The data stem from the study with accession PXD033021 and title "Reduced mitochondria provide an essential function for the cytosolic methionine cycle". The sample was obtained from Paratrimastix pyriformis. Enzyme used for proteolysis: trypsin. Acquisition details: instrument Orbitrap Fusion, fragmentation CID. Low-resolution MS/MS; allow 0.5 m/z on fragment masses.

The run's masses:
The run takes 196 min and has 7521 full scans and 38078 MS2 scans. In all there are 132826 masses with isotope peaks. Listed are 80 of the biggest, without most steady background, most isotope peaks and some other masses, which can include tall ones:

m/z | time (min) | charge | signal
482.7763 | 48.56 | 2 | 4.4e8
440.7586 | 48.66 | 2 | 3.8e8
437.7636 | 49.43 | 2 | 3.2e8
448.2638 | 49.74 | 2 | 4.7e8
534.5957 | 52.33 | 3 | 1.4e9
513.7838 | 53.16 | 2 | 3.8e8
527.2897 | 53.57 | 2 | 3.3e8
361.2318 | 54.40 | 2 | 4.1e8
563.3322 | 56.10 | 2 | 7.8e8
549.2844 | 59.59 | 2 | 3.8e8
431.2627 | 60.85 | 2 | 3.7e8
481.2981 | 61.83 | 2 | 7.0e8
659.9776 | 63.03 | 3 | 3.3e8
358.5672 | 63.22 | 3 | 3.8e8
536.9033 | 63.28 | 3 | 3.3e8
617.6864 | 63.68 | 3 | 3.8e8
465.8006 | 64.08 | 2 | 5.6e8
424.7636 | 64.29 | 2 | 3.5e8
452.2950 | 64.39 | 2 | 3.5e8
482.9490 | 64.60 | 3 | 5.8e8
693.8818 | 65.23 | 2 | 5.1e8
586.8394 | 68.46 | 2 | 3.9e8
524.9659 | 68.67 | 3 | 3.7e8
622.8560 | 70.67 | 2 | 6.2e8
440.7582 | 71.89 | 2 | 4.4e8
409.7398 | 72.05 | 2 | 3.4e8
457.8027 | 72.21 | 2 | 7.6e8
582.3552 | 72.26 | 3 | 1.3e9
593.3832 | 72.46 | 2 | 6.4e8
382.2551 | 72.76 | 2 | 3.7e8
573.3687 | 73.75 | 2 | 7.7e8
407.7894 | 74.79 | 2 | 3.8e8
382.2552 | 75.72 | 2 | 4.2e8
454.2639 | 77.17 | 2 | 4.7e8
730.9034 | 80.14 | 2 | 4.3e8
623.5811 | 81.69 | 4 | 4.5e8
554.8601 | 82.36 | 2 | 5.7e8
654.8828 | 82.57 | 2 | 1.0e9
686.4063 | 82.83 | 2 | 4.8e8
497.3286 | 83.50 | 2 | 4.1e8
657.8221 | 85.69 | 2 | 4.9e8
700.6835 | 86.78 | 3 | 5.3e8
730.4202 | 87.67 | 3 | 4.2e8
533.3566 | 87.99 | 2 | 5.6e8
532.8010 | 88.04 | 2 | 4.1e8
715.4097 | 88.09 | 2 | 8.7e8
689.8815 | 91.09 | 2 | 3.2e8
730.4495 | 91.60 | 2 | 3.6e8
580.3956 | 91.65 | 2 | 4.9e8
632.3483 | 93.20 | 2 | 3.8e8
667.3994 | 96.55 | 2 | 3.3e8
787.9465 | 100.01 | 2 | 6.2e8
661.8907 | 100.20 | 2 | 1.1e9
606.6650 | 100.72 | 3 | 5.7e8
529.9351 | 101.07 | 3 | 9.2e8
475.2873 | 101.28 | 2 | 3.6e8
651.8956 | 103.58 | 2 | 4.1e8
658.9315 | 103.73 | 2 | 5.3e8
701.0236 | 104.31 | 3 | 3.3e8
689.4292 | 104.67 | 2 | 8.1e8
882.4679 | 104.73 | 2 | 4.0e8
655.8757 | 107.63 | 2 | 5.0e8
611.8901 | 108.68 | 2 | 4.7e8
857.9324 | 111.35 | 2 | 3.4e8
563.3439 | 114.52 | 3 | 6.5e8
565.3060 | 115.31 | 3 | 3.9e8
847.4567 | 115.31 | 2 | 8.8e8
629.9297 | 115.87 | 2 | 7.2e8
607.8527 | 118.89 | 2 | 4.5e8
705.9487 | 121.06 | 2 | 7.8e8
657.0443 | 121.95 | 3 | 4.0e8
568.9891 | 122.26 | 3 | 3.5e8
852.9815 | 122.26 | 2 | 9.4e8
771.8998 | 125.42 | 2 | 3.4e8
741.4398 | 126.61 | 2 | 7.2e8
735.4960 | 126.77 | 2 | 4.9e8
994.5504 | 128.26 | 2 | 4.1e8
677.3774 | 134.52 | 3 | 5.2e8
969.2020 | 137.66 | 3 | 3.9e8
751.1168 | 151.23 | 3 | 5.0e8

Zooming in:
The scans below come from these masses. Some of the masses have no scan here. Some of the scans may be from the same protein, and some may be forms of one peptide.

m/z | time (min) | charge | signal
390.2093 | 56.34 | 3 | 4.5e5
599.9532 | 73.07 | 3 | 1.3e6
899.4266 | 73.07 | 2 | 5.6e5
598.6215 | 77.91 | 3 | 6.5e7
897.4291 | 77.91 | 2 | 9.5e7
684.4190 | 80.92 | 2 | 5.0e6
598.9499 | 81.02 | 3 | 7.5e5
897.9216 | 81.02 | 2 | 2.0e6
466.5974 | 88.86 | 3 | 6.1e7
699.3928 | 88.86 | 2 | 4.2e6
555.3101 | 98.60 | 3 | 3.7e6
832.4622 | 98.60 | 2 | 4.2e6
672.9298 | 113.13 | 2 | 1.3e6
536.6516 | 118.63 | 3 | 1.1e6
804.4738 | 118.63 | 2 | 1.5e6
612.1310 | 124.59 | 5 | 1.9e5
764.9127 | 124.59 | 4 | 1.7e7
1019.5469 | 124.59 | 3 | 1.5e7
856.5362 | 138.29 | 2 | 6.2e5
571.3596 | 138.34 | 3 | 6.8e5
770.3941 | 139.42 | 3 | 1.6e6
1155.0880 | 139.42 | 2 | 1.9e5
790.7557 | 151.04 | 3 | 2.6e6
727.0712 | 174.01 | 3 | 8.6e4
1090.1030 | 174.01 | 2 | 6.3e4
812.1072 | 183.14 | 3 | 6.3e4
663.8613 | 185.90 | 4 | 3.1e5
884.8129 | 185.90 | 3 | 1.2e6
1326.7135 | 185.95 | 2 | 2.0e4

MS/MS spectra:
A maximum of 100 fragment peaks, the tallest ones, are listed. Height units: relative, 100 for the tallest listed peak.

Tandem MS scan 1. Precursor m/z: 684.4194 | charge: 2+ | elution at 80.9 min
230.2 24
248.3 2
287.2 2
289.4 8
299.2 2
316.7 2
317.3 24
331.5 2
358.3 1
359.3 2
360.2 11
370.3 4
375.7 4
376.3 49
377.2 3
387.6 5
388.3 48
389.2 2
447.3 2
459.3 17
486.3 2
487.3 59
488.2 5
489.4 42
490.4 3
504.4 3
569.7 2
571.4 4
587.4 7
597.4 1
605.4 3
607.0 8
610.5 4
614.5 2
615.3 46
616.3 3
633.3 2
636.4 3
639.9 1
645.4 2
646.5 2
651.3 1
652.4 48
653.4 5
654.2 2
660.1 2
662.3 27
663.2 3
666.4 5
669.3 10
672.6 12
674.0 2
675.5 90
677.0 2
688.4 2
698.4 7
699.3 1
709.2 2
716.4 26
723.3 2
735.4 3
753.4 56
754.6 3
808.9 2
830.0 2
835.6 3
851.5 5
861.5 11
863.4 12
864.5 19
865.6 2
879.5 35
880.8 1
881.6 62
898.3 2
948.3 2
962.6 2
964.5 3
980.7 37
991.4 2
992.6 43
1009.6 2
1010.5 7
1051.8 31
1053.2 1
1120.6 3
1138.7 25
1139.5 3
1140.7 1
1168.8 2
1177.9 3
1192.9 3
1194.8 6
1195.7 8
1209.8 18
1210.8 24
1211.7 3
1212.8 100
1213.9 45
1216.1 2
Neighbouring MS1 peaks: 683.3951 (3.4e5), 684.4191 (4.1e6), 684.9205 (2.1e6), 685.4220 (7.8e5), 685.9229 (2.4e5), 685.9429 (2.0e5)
Explained peaks:
376.3  y(1) +K(tmt)
489.4  y(2) +L
652.4  y(3) +Y
753.4  y(4) +T
881.6  y(5) +Q
980.7  y(6) +V
1051.8  y(7) +A
317.3  b(1) +(tmt)-S
388.3  b(2) +A
487.3  b(3) +V
615.3  b(4) +Q
716.4  b(5) +T
879.5  b(6) +Y
992.6  b(7) +L
359.3  y(1)-NH3
863.4  y(5)-H2O
864.5  y(5)-NH3
370.3  b(2)-H2O
698.4  b(5)-H2O
861.5  b(6)-H2O
289.4  a(1)
360.2  a(2)
459.3  a(3)
587.4  a(4)
851.5  a(6)
675.5  p-H2O++
389.2  b(2) iso1
488.2  b(3) iso1
490.4  y(2) iso1
616.3  b(4) iso1
653.4  y(3) iso1
699.3  b(5)-H2O iso1
754.6  y(4) iso1
865.6  y(5)-NH3 iso1
Peptide: (tmt)-SAVQTYLK(tmt) (0.99)
Protein: Citrate lyase alpha chain (PAPYR_9652, A0ABQ8U7X2)

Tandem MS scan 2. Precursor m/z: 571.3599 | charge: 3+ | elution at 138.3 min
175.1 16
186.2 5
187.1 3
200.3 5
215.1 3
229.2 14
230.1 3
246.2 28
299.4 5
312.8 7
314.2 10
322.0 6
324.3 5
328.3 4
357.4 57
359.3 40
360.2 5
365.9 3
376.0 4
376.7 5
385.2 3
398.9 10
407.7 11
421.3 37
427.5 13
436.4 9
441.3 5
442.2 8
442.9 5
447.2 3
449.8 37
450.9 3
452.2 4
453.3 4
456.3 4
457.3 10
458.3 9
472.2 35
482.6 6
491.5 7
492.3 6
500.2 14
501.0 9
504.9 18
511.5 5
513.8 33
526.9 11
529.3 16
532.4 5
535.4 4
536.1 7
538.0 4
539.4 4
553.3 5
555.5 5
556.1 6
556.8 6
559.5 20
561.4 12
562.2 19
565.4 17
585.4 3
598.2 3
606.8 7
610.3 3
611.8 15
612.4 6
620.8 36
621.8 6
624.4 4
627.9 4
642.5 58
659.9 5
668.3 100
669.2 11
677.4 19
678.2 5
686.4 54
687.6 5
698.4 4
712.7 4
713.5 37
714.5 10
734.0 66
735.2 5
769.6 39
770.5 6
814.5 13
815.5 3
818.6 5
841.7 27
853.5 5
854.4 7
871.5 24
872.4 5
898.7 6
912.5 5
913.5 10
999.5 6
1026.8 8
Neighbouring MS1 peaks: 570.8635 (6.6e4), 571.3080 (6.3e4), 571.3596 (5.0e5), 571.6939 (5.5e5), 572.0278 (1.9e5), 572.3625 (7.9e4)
Explained peaks:
175.1  y(1) +R
246.2  y(2) +A
359.3  y(3) +L
472.2  y(4) +L
686.4  y(6) +LT
814.5  y(7) +Q
407.7  y(7)++
871.5  y(8) +G
436.4  y(8)++
500.2  y(9)++ +Q
529.3  b(3) +(tmt)-LVS
642.5  b(4) +L
713.5  b(5) +A
357.4  b(5)++
841.7  b(6) +Q
421.3  b(6)++
898.7  b(7) +G
449.8  b(7)++
513.8  b(8)++ +Q
620.8  b(10)++ +LT
677.4  b(11)++ +L
734.0  b(12)++ +L
769.6  b(13)++ +A
398.9  y(7)-H2O++
526.9  y(10)-H2O++
624.4  b(4)-H2O
504.9  b(8)-H2O++
561.4  b(9)-H2O++
668.3  b(11)-H2O++
565.4  p-H2O+++
360.2  y(3) iso1
687.6  y(6) iso1
714.5  b(5) iso1
815.5  y(7) iso1
872.4  y(8) iso1
Peptide: (tmt)-LVSLAQGQLTLLAR (0.99)
Protein: Armadillo-type fold (PAPYR_6159, A0ABQ8UIE4)

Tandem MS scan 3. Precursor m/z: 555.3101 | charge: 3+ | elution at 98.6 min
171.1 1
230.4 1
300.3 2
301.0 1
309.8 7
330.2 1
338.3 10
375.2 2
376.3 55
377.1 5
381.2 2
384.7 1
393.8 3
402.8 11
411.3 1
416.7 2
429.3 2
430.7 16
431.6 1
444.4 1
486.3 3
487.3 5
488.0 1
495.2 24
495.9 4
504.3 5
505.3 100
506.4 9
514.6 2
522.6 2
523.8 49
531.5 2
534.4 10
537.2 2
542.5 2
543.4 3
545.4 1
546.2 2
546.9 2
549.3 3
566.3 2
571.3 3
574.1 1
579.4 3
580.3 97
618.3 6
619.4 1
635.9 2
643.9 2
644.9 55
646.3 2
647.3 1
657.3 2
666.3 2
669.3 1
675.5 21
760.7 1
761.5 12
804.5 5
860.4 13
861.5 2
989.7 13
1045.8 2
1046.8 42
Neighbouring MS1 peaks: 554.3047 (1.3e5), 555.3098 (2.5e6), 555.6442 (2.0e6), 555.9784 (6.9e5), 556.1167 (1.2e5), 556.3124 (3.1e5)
Explained peaks:
376.3  y(1) +K(tmt)
505.3  y(2) +E
618.3  y(3) +L
309.8  y(3)++
675.5  y(4) +G
338.3  y(4)++
804.5  y(5) +E
402.8  y(5)++
761.5  b(5)
860.4  b(6) +V
430.7  b(6)++
989.7  b(7) +E
495.2  b(7)++
1046.8  b(8) +G
523.8  b(8)++
580.3  b(9)++ +L
644.9  b(10)++ +E
487.3  y(2)-H2O
657.3  y(4)-H2O
393.8  y(5)-H2O++
486.3  b(7)-H2O++
571.3  b(9)-H2O++
377.1  y(1) iso1
506.4  y(2) iso1
619.4  y(3) iso1
861.5  b(6) iso1
Peptide: (tmt)-STLDDVEGLEK(tmt) (0.99)
Protein: Citrate lyase alpha chain (PAPYR_9652, A0ABQ8U7X2)

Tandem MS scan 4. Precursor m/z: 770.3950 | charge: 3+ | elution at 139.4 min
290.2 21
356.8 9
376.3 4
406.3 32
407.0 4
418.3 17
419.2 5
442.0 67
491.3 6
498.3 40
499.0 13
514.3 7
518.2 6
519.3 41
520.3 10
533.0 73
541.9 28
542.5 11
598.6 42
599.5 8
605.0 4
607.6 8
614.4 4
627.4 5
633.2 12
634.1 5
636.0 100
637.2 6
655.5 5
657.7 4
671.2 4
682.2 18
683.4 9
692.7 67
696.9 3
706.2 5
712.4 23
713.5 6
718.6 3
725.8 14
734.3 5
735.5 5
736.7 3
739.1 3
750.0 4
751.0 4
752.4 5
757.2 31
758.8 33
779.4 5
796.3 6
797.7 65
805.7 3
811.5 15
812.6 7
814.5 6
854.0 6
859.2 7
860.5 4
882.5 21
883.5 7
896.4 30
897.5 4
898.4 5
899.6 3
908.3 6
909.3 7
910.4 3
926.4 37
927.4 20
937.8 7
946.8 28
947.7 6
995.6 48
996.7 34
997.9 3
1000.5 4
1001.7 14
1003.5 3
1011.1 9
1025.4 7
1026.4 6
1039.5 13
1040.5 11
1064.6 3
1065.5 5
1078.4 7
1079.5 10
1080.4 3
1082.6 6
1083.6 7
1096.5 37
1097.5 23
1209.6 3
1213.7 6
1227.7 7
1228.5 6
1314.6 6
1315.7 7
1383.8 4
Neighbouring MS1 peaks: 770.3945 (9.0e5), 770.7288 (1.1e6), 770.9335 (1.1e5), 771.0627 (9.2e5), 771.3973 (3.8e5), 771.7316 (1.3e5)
Explained peaks:
290.2  y(2) +DR
418.3  y(3) +Q
519.3  y(4) +T
682.2  y(5) +Y
926.4  y(7) +ED
1039.5  y(8) +L
1096.5  y(9) +G
614.4  y(10)++ +M
1314.6  y(11) +S
750.0  y(13)++ +AI
712.4  b(5)
356.8  b(5)++
811.5  b(6) +V
406.3  b(6)++
882.5  b(7) +A
442.0  b(7)++
995.6  b(8) +I
498.3  b(8)++
1082.6  b(9) +S
541.9  b(9)++
1213.7  b(10) +M
607.6  b(10)++
636.0  b(11)++ +G
1383.8  b(12) +L
692.7  b(12)++
757.2  b(13)++ +E
814.5  b(14)++ +D
896.4  b(15)++ +Y
946.8  b(16)++ +T
779.4  y(6)-H2O
908.3  y(7)-H2O
909.3  y(7)-NH3
1079.5  y(9)-NH3
1209.6  y(10)-H2O
533.0  b(9)-H2O++
598.6  b(10)-H2O++
1001.7  b(17)-H2O++
419.2  y(3) iso1
520.3  y(4) iso1
713.5  b(5) iso1
812.6  b(6) iso1
883.5  b(7) iso1
910.4  y(7)-NH3 iso1
927.4  y(7) iso1
996.7  b(8) iso1
1040.5  y(8) iso1
1080.4  y(9)-NH3 iso1
1097.5  y(9) iso1
Peptide: (tmt)-ASPNIVAISMGLEDYTQDR (0.99)
Protein: Citrate lyase alpha chain (PAPYR_9652, A0ABQ8U7X2)

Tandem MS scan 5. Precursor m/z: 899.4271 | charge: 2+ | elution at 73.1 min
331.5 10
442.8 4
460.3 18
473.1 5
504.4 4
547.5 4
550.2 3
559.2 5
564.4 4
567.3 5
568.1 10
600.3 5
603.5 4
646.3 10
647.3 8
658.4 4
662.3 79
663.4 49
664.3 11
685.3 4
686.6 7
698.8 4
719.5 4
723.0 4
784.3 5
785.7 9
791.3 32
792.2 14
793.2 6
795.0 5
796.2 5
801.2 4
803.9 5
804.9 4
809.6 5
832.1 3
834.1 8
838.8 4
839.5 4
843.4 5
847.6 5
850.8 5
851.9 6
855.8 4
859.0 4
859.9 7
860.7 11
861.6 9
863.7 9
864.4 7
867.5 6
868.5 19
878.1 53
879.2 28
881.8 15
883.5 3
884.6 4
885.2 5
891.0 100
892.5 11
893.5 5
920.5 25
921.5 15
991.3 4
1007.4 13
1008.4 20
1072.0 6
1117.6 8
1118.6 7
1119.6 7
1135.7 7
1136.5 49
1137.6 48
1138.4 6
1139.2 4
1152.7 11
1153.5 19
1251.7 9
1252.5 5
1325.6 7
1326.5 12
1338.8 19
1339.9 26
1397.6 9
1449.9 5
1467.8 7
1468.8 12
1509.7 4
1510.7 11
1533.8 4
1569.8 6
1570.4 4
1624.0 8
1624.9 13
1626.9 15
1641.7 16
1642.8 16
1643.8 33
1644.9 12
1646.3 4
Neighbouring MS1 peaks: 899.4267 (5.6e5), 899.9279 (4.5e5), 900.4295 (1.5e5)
Explained peaks:
663.4  y(5)
1136.5  y(9)
1251.7  y(10) +D
460.3  b(2) +(tmt)-TE
662.3  b(4) +SD
920.5  b(6) +EE
1325.6  b(9) +SQW(kyn)
1509.7  b(11) +AL
646.3  y(5)-NH3
791.3  b(5) or y(6)
1007.4  b(7) or y(8)
664.3  y(5) iso1
921.5  b(6) iso1
1252.5  y(10) iso1
Peptide: (tmt)-TESDEESQW(kyn)ALNR (0.90)
Protein: Citrate lyase alpha chain (PAPYR_9652, A0ABQ8U7X2)

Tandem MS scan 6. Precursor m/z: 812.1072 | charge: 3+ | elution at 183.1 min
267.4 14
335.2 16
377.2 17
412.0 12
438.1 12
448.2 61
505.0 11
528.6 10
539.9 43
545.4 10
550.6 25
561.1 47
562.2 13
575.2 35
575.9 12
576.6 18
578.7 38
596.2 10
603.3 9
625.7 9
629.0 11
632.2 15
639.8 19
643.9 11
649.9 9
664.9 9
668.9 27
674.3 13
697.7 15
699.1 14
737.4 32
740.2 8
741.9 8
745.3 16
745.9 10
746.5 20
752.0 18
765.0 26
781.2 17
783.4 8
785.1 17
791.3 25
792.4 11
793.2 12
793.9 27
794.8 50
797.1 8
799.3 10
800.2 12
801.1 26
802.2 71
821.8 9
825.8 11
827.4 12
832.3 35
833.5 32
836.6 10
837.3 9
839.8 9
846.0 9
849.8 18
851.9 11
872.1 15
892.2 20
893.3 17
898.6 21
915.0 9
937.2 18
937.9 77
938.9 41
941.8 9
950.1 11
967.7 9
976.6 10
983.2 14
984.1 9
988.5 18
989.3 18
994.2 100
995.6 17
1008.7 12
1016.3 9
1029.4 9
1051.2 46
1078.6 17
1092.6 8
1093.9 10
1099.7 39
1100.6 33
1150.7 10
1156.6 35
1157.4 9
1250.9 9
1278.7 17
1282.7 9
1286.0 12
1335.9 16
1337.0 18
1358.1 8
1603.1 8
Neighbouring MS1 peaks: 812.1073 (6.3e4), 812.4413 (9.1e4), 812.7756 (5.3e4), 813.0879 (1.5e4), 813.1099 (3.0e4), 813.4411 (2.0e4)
Explained peaks:
335.2  y(2) +C(cam)R
448.2  y(3) +L
561.1  y(4) +L
674.3  y(5) +L
745.3  y(6) +A
832.3  y(7) +S
1099.7  y(10) +PAV
550.6  y(10)++
1156.6  y(11) +G
578.7  y(11)++
1029.4  y(20)++
377.2  b(1) +(tmt)-F
1078.6  b(8)
539.9  b(8)++
1278.7  b(10) +AE
639.8  b(10)++
1603.1  b(14)
802.2  b(14)++
937.9  b(17)++ +SAL
994.2  b(18)++ +L
836.6  b(15)-H2O++
872.1  b(16)-H2O++
562.2  y(4) iso1
1100.6  y(10) iso1
1157.4  y(11) iso1
Peptide: (tmt)-FMSLIADAAEGPAVSALLLC(cam)R (0.99)
Protein: Armadillo-type fold (PAPYR_6159, A0ABQ8UIE4)

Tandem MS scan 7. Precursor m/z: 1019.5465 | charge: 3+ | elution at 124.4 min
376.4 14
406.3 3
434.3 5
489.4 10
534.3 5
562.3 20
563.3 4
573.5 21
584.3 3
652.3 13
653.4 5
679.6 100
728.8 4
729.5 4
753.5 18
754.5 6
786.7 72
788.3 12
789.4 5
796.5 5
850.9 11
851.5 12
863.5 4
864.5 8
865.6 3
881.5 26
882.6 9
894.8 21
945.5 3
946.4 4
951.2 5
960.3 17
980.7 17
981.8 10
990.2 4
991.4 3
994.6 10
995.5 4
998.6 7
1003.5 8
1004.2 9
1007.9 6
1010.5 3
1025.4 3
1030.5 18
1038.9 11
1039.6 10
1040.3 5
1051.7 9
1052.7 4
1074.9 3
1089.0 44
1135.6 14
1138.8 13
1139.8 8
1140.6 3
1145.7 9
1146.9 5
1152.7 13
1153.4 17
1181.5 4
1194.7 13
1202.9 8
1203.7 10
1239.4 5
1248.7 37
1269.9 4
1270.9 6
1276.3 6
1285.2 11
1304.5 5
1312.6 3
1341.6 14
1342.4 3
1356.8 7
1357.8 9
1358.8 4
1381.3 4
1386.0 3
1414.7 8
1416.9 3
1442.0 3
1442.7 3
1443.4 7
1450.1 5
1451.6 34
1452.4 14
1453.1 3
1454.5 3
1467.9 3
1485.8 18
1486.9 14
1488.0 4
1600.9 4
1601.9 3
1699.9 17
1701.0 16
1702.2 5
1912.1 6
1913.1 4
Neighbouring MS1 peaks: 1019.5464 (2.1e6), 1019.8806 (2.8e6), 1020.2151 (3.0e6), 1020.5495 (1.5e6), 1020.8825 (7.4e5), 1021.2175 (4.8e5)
Relative to scan 1, the neutral mass is about 1688.79 Da heavier. Recurring here: that scan's y(1), y(2), y(4), y(5), y(6) and y(7).
Explained peaks:
376.4  y(1) +K(tmt)
489.4  y(2) +L
753.5  y(4) +TY
881.5  y(5) +Q
980.7  y(6) +V
1051.7  y(7) +A
1138.8  y(8) +S
1269.9  y(9) +M
1356.8  y(10) +S
1485.8  y(11) +E
1600.9  y(12) +D
1699.9  y(13) +V
1912.1  y(15) +PD
1135.6  y(16)++ +K(tmt)
434.3  b(2) +(tmt)-GF
562.3  b(3) +Q
1145.7  b(6) +PEK(tmt)
573.5  b(6)++
1357.8  b(8) +PD
786.7  b(10)++ +VD
894.8  b(12)++ +ES
960.3  b(13)++ +M
1003.5  b(14)++ +S
1038.9  b(15)++ +A
1089.0  b(16)++ +V
1152.7  b(17)++ +Q
1341.6  b(20)++ +TYL
863.5  y(5)-H2O
994.6  b(14)-H2O++
406.3  a(2)
534.3  a(3)
850.9  y(13)++ or b(11)++
563.3  b(3) iso1
754.5  y(4) iso1
882.6  y(5) iso1
981.8  y(6) iso1
1052.7  y(7) iso1
1139.8  y(8) iso1
1358.8  b(8) iso1
1486.9  y(11) iso1
1601.9  y(12) iso1
1913.1  y(15) iso1
Peptide: (tmt)-GFQPEK(tmt)PDVDESMSAVQTYLK(tmt) (0.99)
Protein: Citrate lyase alpha chain (PAPYR_9652, A0ABQ8U7X2)

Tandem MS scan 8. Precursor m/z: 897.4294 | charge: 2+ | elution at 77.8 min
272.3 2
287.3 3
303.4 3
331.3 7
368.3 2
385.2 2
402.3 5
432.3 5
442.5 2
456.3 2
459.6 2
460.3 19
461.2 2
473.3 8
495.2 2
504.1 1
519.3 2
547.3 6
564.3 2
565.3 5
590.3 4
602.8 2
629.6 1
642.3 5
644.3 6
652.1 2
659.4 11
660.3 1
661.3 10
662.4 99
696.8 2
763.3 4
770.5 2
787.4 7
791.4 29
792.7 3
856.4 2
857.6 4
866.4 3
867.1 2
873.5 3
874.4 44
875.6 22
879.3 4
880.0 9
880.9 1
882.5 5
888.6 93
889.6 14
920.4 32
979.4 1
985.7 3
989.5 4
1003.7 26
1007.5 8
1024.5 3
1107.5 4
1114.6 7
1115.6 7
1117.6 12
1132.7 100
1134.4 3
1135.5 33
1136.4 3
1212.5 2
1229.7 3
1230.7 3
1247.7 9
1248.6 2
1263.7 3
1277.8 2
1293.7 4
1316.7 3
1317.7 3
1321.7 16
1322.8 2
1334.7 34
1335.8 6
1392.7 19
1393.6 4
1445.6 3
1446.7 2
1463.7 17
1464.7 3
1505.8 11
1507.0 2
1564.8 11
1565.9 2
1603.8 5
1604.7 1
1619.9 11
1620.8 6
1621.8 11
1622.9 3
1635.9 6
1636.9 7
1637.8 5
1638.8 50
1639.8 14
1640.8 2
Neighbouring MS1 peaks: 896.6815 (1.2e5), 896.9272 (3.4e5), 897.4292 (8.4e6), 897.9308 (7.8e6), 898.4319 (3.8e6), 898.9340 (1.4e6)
Against scan 5, the neutral mass is about 4.00 Da lighter. Shared peaks include scan 5's b(2), b(4) and b(6). Moved by the same mass: scan 5's b(9) to 1321.7, b(11) to 1505.8, y(5) to 659.4, y(9) to 1132.7, y(10) to 1247.7.
Explained peaks:
402.3  y(3) +LNR
473.3  y(4) +A
659.4  y(5) +W
787.4  y(6) +Q
874.4  y(7) +S
1003.7  y(8) +E
1132.7  y(9) +E
1247.7  y(10) +D
1334.7  y(11) +S
1463.7  y(12) +E
331.3  b(1) +(tmt)-T
460.3  b(2) +E
547.3  b(3) +S
662.4  b(4) +D
791.4  b(5) +E
920.4  b(6) +E
1007.5  b(7) +S
1135.5  b(8) +Q
1321.7  b(9) +W
1392.7  b(10) +A
1505.8  b(11) +L
1619.9  b(12) +N
456.3  y(4)-NH3
642.3  y(5)-NH3
856.4  y(7)-H2O
857.6  y(7)-NH3
1114.6  y(9)-H2O
1229.7  y(10)-H2O
1316.7  y(11)-H2O
1445.6  y(12)-H2O
644.3  b(4)-H2O
989.5  b(7)-H2O
1117.6  b(8)-H2O
303.4  a(1)
432.3  a(2)
519.3  a(3)
1107.5  a(8)
1293.7  a(9)
888.6  p-H2O++
461.2  b(2) iso1
660.3  y(5) iso1
875.6  y(7) iso1
1136.4  b(8) iso1
1230.7  y(10)-H2O iso1
1248.6  y(10) iso1
1322.8  b(9) iso1
1335.8  y(11) iso1
1393.6  b(10) iso1
1464.7  y(12) iso1
1507.0  b(11) iso1
1620.8  b(12) iso1
Peptide: (tmt)-TESDEESQWALNR (0.99)
Protein: Citrate lyase alpha chain (PAPYR_9652, A0ABQ8U7X2)

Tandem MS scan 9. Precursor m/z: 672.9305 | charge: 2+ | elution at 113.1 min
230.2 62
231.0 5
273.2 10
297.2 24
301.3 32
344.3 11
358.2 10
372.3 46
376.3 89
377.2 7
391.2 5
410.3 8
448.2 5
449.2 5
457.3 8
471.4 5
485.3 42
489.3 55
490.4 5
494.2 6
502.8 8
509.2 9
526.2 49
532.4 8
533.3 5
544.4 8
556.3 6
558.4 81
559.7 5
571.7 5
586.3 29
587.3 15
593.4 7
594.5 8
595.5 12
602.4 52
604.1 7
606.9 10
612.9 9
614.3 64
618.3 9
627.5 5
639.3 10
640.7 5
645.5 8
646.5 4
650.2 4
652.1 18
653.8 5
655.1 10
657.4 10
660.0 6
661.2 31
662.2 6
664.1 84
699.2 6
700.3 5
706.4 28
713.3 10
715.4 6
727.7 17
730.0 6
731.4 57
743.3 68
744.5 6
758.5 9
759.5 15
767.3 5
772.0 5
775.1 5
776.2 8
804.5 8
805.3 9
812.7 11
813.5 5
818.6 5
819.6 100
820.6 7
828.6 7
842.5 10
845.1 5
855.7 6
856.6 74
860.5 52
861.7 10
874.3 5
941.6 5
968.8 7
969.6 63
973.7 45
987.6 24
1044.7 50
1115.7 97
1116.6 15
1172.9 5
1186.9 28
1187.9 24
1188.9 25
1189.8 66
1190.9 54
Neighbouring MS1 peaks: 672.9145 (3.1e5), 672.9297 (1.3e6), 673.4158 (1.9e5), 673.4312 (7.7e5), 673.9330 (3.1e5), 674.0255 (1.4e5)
Explained peaks:
376.3  y(1) +K(tmt)
489.3  y(2) +I
602.4  y(3) +L
731.4  y(4) +E
860.5  y(5) +E
973.7  y(6) +L
1044.7  y(7) +A
301.3  b(1) +(tmt)-A
372.3  b(2) +A
485.3  b(3) +L
614.3  b(4) +E
743.3  b(5) +E
856.6  b(6) +L
969.6  b(7) +I
358.2  y(1)-H2O
471.4  y(2)-H2O
842.5  y(5)-H2O
273.2  a(1)
344.3  a(2)
457.3  a(3)
586.3  a(4)
715.4  a(5)
941.6  a(7)
664.1  p-H2O++
377.2  y(1) iso1
490.4  y(2) iso1
744.5  b(5) iso1
Peptide: (tmt)-AALEELIK(tmt) (0.99)
Protein: Armadillo-type fold (PAPYR_6159, A0ABQ8UIE4)

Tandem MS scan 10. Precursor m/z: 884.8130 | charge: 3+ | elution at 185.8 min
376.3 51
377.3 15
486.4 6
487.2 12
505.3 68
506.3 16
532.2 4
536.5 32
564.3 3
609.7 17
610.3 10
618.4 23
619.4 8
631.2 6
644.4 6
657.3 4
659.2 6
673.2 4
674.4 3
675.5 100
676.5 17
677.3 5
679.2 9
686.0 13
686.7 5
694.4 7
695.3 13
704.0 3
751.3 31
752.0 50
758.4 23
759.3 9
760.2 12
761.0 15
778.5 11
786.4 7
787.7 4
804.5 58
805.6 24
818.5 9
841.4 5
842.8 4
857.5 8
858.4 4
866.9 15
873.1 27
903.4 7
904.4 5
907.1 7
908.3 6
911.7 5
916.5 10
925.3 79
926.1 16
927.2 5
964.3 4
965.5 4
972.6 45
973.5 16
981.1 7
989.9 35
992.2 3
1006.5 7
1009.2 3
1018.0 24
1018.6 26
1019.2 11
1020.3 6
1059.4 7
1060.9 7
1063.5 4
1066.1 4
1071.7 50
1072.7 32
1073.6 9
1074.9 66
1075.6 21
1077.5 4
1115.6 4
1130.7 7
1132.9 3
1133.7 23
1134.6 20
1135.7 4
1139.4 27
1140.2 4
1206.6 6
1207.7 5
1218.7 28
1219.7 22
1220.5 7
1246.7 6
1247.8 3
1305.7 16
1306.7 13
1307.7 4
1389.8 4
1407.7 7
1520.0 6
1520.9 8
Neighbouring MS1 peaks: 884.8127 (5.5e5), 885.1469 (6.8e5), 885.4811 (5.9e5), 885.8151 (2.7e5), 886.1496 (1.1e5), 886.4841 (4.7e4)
Against scan 3, this peptide measures about 988.51 Da heavier. Recurring here: scan 3's y(1), y(2), y(3), y(4) and y(5). Shifted by that mass, divided by the ion's charge: scan 3's b(6)++ to 925.3 (b(15)++ here), b(7)++ to 989.9 (b(16)++ here), b(8)++ to 1018.0 (b(17)++ here), b(9)++ to 1074.9 (b(18)++ here), b(10)++ to 1139.4 (b(19)++ here).
Explained peaks:
376.3  y(1) +K(tmt)
505.3  y(2) +E
618.4  y(3) +L
675.5  y(4) +G
804.5  y(5) +E
1018.6  y(7) +DV
1133.7  y(8) +D
1246.7  y(9) +L
758.4  b(5)
972.6  b(7) +DV
1071.7  b(8) +V
536.5  b(8)++
1218.7  b(9) +F
1305.7  b(10) +S
704.0  b(11)++ +T
1520.0  b(12) +L
925.3  b(15)++ +DDV
989.9  b(16)++ +E
1018.0  b(17)++ +G
1074.9  b(18)++ +L
1139.4  b(19)++ +E
1115.6  y(8)-H2O
644.4  b(10)-H2O++
377.3  y(1) iso1
506.3  y(2) iso1
619.4  y(3) iso1
676.5  y(4) iso1
759.3  b(5) iso1
805.6  y(5) iso1
973.5  b(7) iso1
1072.7  b(8) iso1
1134.6  y(8) iso1
1219.7  b(9) iso1
1247.8  y(9) iso1
1306.7  b(10) iso1
Peptide: (tmt)-GIQMVDVVFSTLDDVEGLEK(tmt) (0.99)
Protein: Citrate lyase alpha chain (PAPYR_9652, A0ABQ8U7X2)

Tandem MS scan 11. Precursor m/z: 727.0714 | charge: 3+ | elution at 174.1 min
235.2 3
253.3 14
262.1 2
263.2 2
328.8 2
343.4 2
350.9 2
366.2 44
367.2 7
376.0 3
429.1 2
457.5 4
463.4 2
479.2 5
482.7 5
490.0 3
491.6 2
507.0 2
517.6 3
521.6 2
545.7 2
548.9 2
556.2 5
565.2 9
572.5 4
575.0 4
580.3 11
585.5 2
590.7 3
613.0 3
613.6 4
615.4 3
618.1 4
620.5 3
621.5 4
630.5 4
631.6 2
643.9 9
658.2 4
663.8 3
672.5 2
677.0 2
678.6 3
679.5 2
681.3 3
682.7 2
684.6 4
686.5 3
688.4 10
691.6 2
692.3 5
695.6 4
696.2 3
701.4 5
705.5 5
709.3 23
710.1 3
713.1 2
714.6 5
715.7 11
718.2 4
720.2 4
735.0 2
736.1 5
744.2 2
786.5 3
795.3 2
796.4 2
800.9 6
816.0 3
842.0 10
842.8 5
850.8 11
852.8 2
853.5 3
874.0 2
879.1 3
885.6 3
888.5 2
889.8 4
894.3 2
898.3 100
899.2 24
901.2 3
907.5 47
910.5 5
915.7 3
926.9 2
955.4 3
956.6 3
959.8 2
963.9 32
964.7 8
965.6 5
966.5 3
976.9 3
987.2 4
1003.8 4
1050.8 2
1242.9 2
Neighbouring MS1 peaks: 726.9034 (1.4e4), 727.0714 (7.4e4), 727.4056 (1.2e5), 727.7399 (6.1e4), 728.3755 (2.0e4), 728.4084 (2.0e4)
Explained peaks:
253.3  y(2) +PH
366.2  y(3) +L
479.2  y(4) +I
580.3  y(5) +T
709.3  y(6) +E
565.2  b(9)++
850.8  b(14)++
907.5  b(15)++ +I
963.9  b(16)++ +L
842.0  b(14)-H2O++
898.3  b(15)-H2O++
367.2  y(3) iso1
710.1  y(6) iso1
Peptide: (tmt)-INGVNPTGFLDLETILPH (0.99)
Protein: Citrate lyase alpha chain (PAPYR_9652, A0ABQ8U7X2)

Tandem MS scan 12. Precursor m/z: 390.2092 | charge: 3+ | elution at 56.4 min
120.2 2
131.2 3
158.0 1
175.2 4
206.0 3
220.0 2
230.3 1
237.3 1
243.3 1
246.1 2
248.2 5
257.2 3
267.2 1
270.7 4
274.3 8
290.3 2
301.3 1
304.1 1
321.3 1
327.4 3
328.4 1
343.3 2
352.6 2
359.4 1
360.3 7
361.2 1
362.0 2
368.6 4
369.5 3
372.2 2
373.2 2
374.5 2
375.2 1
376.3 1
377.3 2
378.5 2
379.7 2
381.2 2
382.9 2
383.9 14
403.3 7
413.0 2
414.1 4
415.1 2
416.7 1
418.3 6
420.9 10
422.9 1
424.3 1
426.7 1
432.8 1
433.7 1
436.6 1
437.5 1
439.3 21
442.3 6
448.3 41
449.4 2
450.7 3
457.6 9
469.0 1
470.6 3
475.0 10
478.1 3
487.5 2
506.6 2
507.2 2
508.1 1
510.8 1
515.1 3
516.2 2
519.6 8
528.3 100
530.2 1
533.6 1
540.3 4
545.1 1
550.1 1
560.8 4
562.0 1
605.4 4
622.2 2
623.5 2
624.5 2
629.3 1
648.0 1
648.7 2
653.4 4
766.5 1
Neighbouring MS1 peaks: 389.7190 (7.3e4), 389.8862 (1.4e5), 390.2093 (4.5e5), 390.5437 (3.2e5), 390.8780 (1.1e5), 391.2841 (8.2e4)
Explained peaks:
175.2  y(1) +R
540.3  y(4) +HVE
270.7  y(4)++
653.4  y(5) +L
327.4  y(5)++
448.3  y(7)++ +EI
528.3  y(8)++ +C(cam)
274.3  b(2) +IC(cam)
439.3  y(7)-H2O++
383.9  y(6)++ or b(6)++
Peptide: IC(cam)EILHVER (0.99)
Protein: Citrate lyase alpha chain (PAPYR_9652, A0ABQ8U7X2)

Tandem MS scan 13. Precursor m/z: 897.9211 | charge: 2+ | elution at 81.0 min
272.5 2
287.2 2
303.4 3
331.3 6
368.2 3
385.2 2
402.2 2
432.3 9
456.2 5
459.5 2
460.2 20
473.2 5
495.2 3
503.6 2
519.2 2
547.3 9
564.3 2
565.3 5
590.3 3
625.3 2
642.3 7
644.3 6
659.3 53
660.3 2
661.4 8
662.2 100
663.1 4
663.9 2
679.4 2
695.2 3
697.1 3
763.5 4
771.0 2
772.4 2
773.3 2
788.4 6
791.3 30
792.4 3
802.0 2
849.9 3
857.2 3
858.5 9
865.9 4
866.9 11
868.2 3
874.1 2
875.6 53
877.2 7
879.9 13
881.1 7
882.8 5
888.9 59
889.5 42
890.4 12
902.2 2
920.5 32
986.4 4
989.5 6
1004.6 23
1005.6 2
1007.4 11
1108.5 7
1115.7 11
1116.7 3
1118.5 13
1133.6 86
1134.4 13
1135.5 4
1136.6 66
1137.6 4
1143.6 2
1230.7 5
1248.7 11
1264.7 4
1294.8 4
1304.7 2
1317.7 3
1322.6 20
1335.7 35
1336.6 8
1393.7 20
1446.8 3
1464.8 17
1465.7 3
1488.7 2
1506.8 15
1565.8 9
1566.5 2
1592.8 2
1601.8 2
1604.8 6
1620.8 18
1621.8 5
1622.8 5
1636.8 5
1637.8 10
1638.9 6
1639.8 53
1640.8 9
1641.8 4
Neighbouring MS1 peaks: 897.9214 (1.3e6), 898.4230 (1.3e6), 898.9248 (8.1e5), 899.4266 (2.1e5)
Against scan 8, the neutral mass is about 0.98 Da heavier. Shared peaks include that scan's b(1), b(2), b(3), b(5), b(6), y(3) and y(5).
Explained peaks:
402.2  y(3) +LNR
659.3  y(5) +WA
875.6  y(7) +SQ(deam)
1004.6  y(8) +E
1133.6  y(9) +E
1248.7  y(10) +D
1335.7  y(11) +S
1464.8  y(12) +E
331.3  b(1) +(tmt)-T
460.2  b(2) +E
547.3  b(3) +S
791.3  b(5) +DE
920.5  b(6) +E
1136.6  b(8) +SQ(deam)
1322.6  b(9) +W
1393.7  b(10) +A
1506.8  b(11) +L
1620.8  b(12) +N
858.5  y(7)-NH3
1230.7  y(10)-H2O
1317.7  y(11)-H2O
1446.8  y(12)-H2O
989.5  b(7)-H2O
1118.5  b(8)-H2O
1304.7  b(9)-H2O
1488.7  b(11)-H2O
303.4  a(1)
432.3  a(2)
763.5  a(5)
1592.8  a(12)
888.9  p-H2O++
660.3  y(5) iso1
792.4  b(5) iso1
1005.6  y(8) iso1
1134.4  y(9) iso1
1137.6  b(8) iso1
1336.6  y(11) iso1
1465.7  y(12) iso1
1621.8  b(12) iso1
Peptide: (tmt)-TESDEESQ(deam)WALNR (0.99)
Protein: Citrate lyase alpha chain (PAPYR_9652, A0ABQ8U7X2)

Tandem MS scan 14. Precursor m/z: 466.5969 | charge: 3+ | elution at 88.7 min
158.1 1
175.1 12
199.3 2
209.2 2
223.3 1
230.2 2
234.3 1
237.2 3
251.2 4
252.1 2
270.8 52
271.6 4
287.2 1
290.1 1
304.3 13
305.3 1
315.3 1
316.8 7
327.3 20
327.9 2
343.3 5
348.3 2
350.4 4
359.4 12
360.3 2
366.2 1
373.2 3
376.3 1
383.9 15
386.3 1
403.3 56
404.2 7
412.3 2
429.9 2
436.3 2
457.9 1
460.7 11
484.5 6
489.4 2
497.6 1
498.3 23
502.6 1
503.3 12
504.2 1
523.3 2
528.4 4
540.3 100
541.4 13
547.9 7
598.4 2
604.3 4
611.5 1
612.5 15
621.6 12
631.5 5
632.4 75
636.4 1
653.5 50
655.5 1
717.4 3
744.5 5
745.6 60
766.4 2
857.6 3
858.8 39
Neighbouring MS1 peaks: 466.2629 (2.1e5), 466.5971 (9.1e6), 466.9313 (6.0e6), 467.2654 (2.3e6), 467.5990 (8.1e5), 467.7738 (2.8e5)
Against scan 12, the neutral mass is about 229.16 Da heavier. Shared peaks include scan 12's y(1), y(4), y(4)++, y(5), y(5)++ and y(8)++. Moved by the same mass: scan 12's b(2) to 503.3.
Explained peaks:
175.1  y(1) +R
304.3  y(2) +E
403.3  y(3) +V
540.3  y(4) +H
270.8  y(4)++
653.5  y(5) +L
327.3  y(5)++
383.9  y(6)++ +I
528.4  y(8)++ +C(cam)E
343.3  b(1) +(tmt)-I
503.3  b(2) +C(cam)
632.4  b(3) +E
745.6  b(4) +I
373.2  b(4)++
858.8  b(5) +L
498.3  b(6)++ +H
547.9  b(7)++ +V
612.5  b(8)++ +E
460.7  p-H2O+++
404.2  y(3) iso1
504.2  b(2) iso1
541.4  y(4) iso1
Peptide: (tmt)-IC(cam)EILHVER (0.99)
Protein: Citrate lyase alpha chain (PAPYR_9652, A0ABQ8U7X2)

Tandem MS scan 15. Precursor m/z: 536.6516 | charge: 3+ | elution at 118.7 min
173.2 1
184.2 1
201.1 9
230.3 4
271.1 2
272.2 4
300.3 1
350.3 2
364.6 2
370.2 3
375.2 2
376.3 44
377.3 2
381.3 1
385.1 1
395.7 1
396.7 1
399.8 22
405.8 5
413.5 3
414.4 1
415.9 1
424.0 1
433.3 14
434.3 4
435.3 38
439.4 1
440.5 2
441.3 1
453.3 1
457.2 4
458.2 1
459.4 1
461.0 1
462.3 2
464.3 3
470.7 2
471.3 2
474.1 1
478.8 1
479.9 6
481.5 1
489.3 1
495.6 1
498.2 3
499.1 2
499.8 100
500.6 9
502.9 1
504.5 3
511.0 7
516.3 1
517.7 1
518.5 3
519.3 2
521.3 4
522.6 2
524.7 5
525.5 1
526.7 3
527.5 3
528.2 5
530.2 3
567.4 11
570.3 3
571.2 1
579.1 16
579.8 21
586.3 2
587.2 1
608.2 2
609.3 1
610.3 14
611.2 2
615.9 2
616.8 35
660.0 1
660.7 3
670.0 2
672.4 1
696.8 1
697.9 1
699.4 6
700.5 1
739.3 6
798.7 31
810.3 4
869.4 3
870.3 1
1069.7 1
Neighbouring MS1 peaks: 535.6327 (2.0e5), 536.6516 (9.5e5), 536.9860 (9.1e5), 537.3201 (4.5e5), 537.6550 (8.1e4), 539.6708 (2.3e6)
Explained peaks:
376.3  y(1) +K(tmt)
610.3  y(3) +AY
739.3  y(4) +E
370.2  y(4)++
810.3  y(5) +A
405.8  y(5)++
201.1  b(2)++ +(tmt)-AV
699.4  b(5) +ADL
798.7  b(6) +V
399.8  b(6)++
869.4  b(7) +A
435.3  b(7)++
499.8  b(8)++ +E
616.8  b(10)++ +AY
521.3  y(2)-H2O
377.3  y(1) iso1
611.2  y(3) iso1
700.5  b(5) iso1
870.3  b(7) iso1
Peptide: (tmt)-AVADLVAEAYK(tmt) (0.99)
Protein: Armadillo-type fold (PAPYR_6159, A0ABQ8UIE4)

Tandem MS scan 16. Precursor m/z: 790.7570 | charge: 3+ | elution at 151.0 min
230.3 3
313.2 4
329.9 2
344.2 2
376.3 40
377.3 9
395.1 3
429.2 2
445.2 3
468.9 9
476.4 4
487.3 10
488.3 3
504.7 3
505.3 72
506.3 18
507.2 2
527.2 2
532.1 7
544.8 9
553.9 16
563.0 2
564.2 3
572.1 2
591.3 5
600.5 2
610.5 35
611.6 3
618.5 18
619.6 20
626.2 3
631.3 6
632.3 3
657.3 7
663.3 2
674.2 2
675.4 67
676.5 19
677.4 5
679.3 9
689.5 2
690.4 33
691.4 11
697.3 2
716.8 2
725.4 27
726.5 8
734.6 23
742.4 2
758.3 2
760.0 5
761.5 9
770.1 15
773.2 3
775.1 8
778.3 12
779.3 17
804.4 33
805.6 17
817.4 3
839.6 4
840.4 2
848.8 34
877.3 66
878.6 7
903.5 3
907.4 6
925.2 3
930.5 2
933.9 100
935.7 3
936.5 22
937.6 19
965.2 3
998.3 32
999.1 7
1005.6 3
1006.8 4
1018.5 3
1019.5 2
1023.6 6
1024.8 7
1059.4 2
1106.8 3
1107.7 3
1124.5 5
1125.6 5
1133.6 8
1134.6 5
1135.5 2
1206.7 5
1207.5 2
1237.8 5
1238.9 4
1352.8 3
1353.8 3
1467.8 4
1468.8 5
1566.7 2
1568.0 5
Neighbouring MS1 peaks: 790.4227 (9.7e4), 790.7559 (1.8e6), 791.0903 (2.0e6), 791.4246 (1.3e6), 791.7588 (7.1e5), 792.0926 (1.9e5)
Relative to scan 10, this peptide measures about 282.17 Da lighter. The peaks in common include that scan's y(1), y(2), y(3), y(4), y(5), y(7) and y(8). Moved by the same mass: that scan's b(5) to 476.4 (b(2) here), b(7) to 690.4 (b(4) here), b(9) to 936.5 (b(6) here), b(10) to 1023.6 (b(7) here), b(12) to 1237.8 (b(9) here).
Explained peaks:
376.3  y(1) +K(tmt)
505.3  y(2) +E
618.5  y(3) +L
675.4  y(4) +G
804.4  y(5) +E
903.5  y(6) +V
1018.5  y(7) +D
1133.6  y(8) +D
476.4  b(2) +(tmt)-M(ox)V
591.3  b(3) +D
690.4  b(4) +V
936.5  b(6) +VF
468.9  b(6)++
1023.6  b(7) +S
1124.5  b(8) +T
1237.8  b(9) +L
619.6  b(9)++
1352.8  b(10) +D
1467.8  b(11) +D
734.6  b(11)++
1566.7  b(12) +V
848.8  b(13)++ +E
877.3  b(14)++ +G
933.9  b(15)++ +L
998.3  b(16)++ +E
487.3  y(2)-H2O
600.5  y(3)-H2O
1005.6  b(7)-H2O
553.9  b(8)-H2O++
610.5  b(9)-H2O++
725.4  b(11)-H2O++
775.1  b(12)-H2O++
761.5  a(5)
506.3  y(2) iso1
676.5  y(4) iso1
691.4  b(4) iso1
1019.5  y(7) iso1
1134.6  y(8) iso1
1238.9  b(9) iso1
1353.8  b(10) iso1
Peptide: (tmt)-M(ox)VDVVFSTLDDVEGLEK(tmt) (0.99)
Protein: Citrate lyase alpha chain (PAPYR_9652, A0ABQ8U7X2)

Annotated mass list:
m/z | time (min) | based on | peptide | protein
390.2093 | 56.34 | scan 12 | IC(cam)EILHVER | Citrate lyase alpha chain (A0ABQ8U7X2)
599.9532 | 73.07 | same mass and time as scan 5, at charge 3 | (tmt)-TESDEESQW(kyn)ALNR | Citrate lyase alpha chain (A0ABQ8U7X2)
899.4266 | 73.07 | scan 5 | (tmt)-TESDEESQW(kyn)ALNR | Citrate lyase alpha chain (A0ABQ8U7X2)
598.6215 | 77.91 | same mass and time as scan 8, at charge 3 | (tmt)-TESDEESQWALNR | Citrate lyase alpha chain (A0ABQ8U7X2)
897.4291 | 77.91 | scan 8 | (tmt)-TESDEESQWALNR | Citrate lyase alpha chain (A0ABQ8U7X2)
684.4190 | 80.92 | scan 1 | (tmt)-SAVQTYLK(tmt) | Citrate lyase alpha chain (A0ABQ8U7X2)
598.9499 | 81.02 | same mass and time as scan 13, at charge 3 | (tmt)-TESDEESQ(deam)WALNR | Citrate lyase alpha chain (A0ABQ8U7X2)
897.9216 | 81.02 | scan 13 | (tmt)-TESDEESQ(deam)WALNR | Citrate lyase alpha chain (A0ABQ8U7X2)
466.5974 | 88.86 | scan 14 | (tmt)-IC(cam)EILHVER | Citrate lyase alpha chain (A0ABQ8U7X2)
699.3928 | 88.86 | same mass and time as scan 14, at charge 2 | (tmt)-IC(cam)EILHVER | Citrate lyase alpha chain (A0ABQ8U7X2)
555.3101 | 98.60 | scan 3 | (tmt)-STLDDVEGLEK(tmt) | Citrate lyase alpha chain (A0ABQ8U7X2)
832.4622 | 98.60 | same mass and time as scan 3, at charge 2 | (tmt)-STLDDVEGLEK(tmt) | Citrate lyase alpha chain (A0ABQ8U7X2)
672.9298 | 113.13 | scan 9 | (tmt)-AALEELIK(tmt) | Armadillo-type fold (A0ABQ8UIE4)
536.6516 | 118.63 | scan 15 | (tmt)-AVADLVAEAYK(tmt) | Armadillo-type fold (A0ABQ8UIE4)
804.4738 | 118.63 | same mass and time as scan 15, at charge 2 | (tmt)-AVADLVAEAYK(tmt) | Armadillo-type fold (A0ABQ8UIE4)
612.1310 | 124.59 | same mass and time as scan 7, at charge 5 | (tmt)-GFQPEK(tmt)PDVDESMSAVQTYLK(tmt) | Citrate lyase alpha chain (A0ABQ8U7X2)
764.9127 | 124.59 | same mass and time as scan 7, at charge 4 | (tmt)-GFQPEK(tmt)PDVDESMSAVQTYLK(tmt) | Citrate lyase alpha chain (A0ABQ8U7X2)
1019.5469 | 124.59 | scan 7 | (tmt)-GFQPEK(tmt)PDVDESMSAVQTYLK(tmt) | Citrate lyase alpha chain (A0ABQ8U7X2)
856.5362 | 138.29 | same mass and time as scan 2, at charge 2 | (tmt)-LVSLAQGQLTLLAR | Armadillo-type fold (A0ABQ8UIE4)
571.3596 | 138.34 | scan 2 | (tmt)-LVSLAQGQLTLLAR | Armadillo-type fold (A0ABQ8UIE4)
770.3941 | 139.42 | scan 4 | (tmt)-ASPNIVAISMGLEDYTQDR | Citrate lyase alpha chain (A0ABQ8U7X2)
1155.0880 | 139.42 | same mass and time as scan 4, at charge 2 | (tmt)-ASPNIVAISMGLEDYTQDR | Citrate lyase alpha chain (A0ABQ8U7X2)
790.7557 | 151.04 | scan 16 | (tmt)-M(ox)VDVVFSTLDDVEGLEK(tmt) | Citrate lyase alpha chain (A0ABQ8U7X2)
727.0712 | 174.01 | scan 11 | (tmt)-INGVNPTGFLDLETILPH | Citrate lyase alpha chain (A0ABQ8U7X2)
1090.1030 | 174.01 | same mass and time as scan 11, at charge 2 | (tmt)-INGVNPTGFLDLETILPH | Citrate lyase alpha chain (A0ABQ8U7X2)
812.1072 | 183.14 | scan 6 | (tmt)-FMSLIADAAEGPAVSALLLC(cam)R | Armadillo-type fold (A0ABQ8UIE4)
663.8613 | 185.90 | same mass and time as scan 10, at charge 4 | (tmt)-GIQMVDVVFSTLDDVEGLEK(tmt) | Citrate lyase alpha chain (A0ABQ8U7X2)
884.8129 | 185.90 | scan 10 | (tmt)-GIQMVDVVFSTLDDVEGLEK(tmt) | Citrate lyase alpha chain (A0ABQ8U7X2)
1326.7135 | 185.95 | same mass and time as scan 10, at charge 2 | (tmt)-GIQMVDVVFSTLDDVEGLEK(tmt) | Citrate lyase alpha chain (A0ABQ8U7X2)

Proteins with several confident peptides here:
- Scans 1, 3, 4, 5, 7, 8, 10, 11, 12, 13, 14 and 16: 9 peptides of Citrate lyase alpha chain (PAPYR_9652, A0ABQ8U7X2). These scans cover residues 765-782, 806-814, 838-856, 861-873, 882-901 and 928-948 of its 1005 residues.
- Scans 2, 6, 9 and 15: 4 peptides of Armadillo-type fold (PAPYR_6159, A0ABQ8UIE4). These scans cover residues 289-296, 385-405, 1003-1016 and 1334-1344 of its 1738 residues.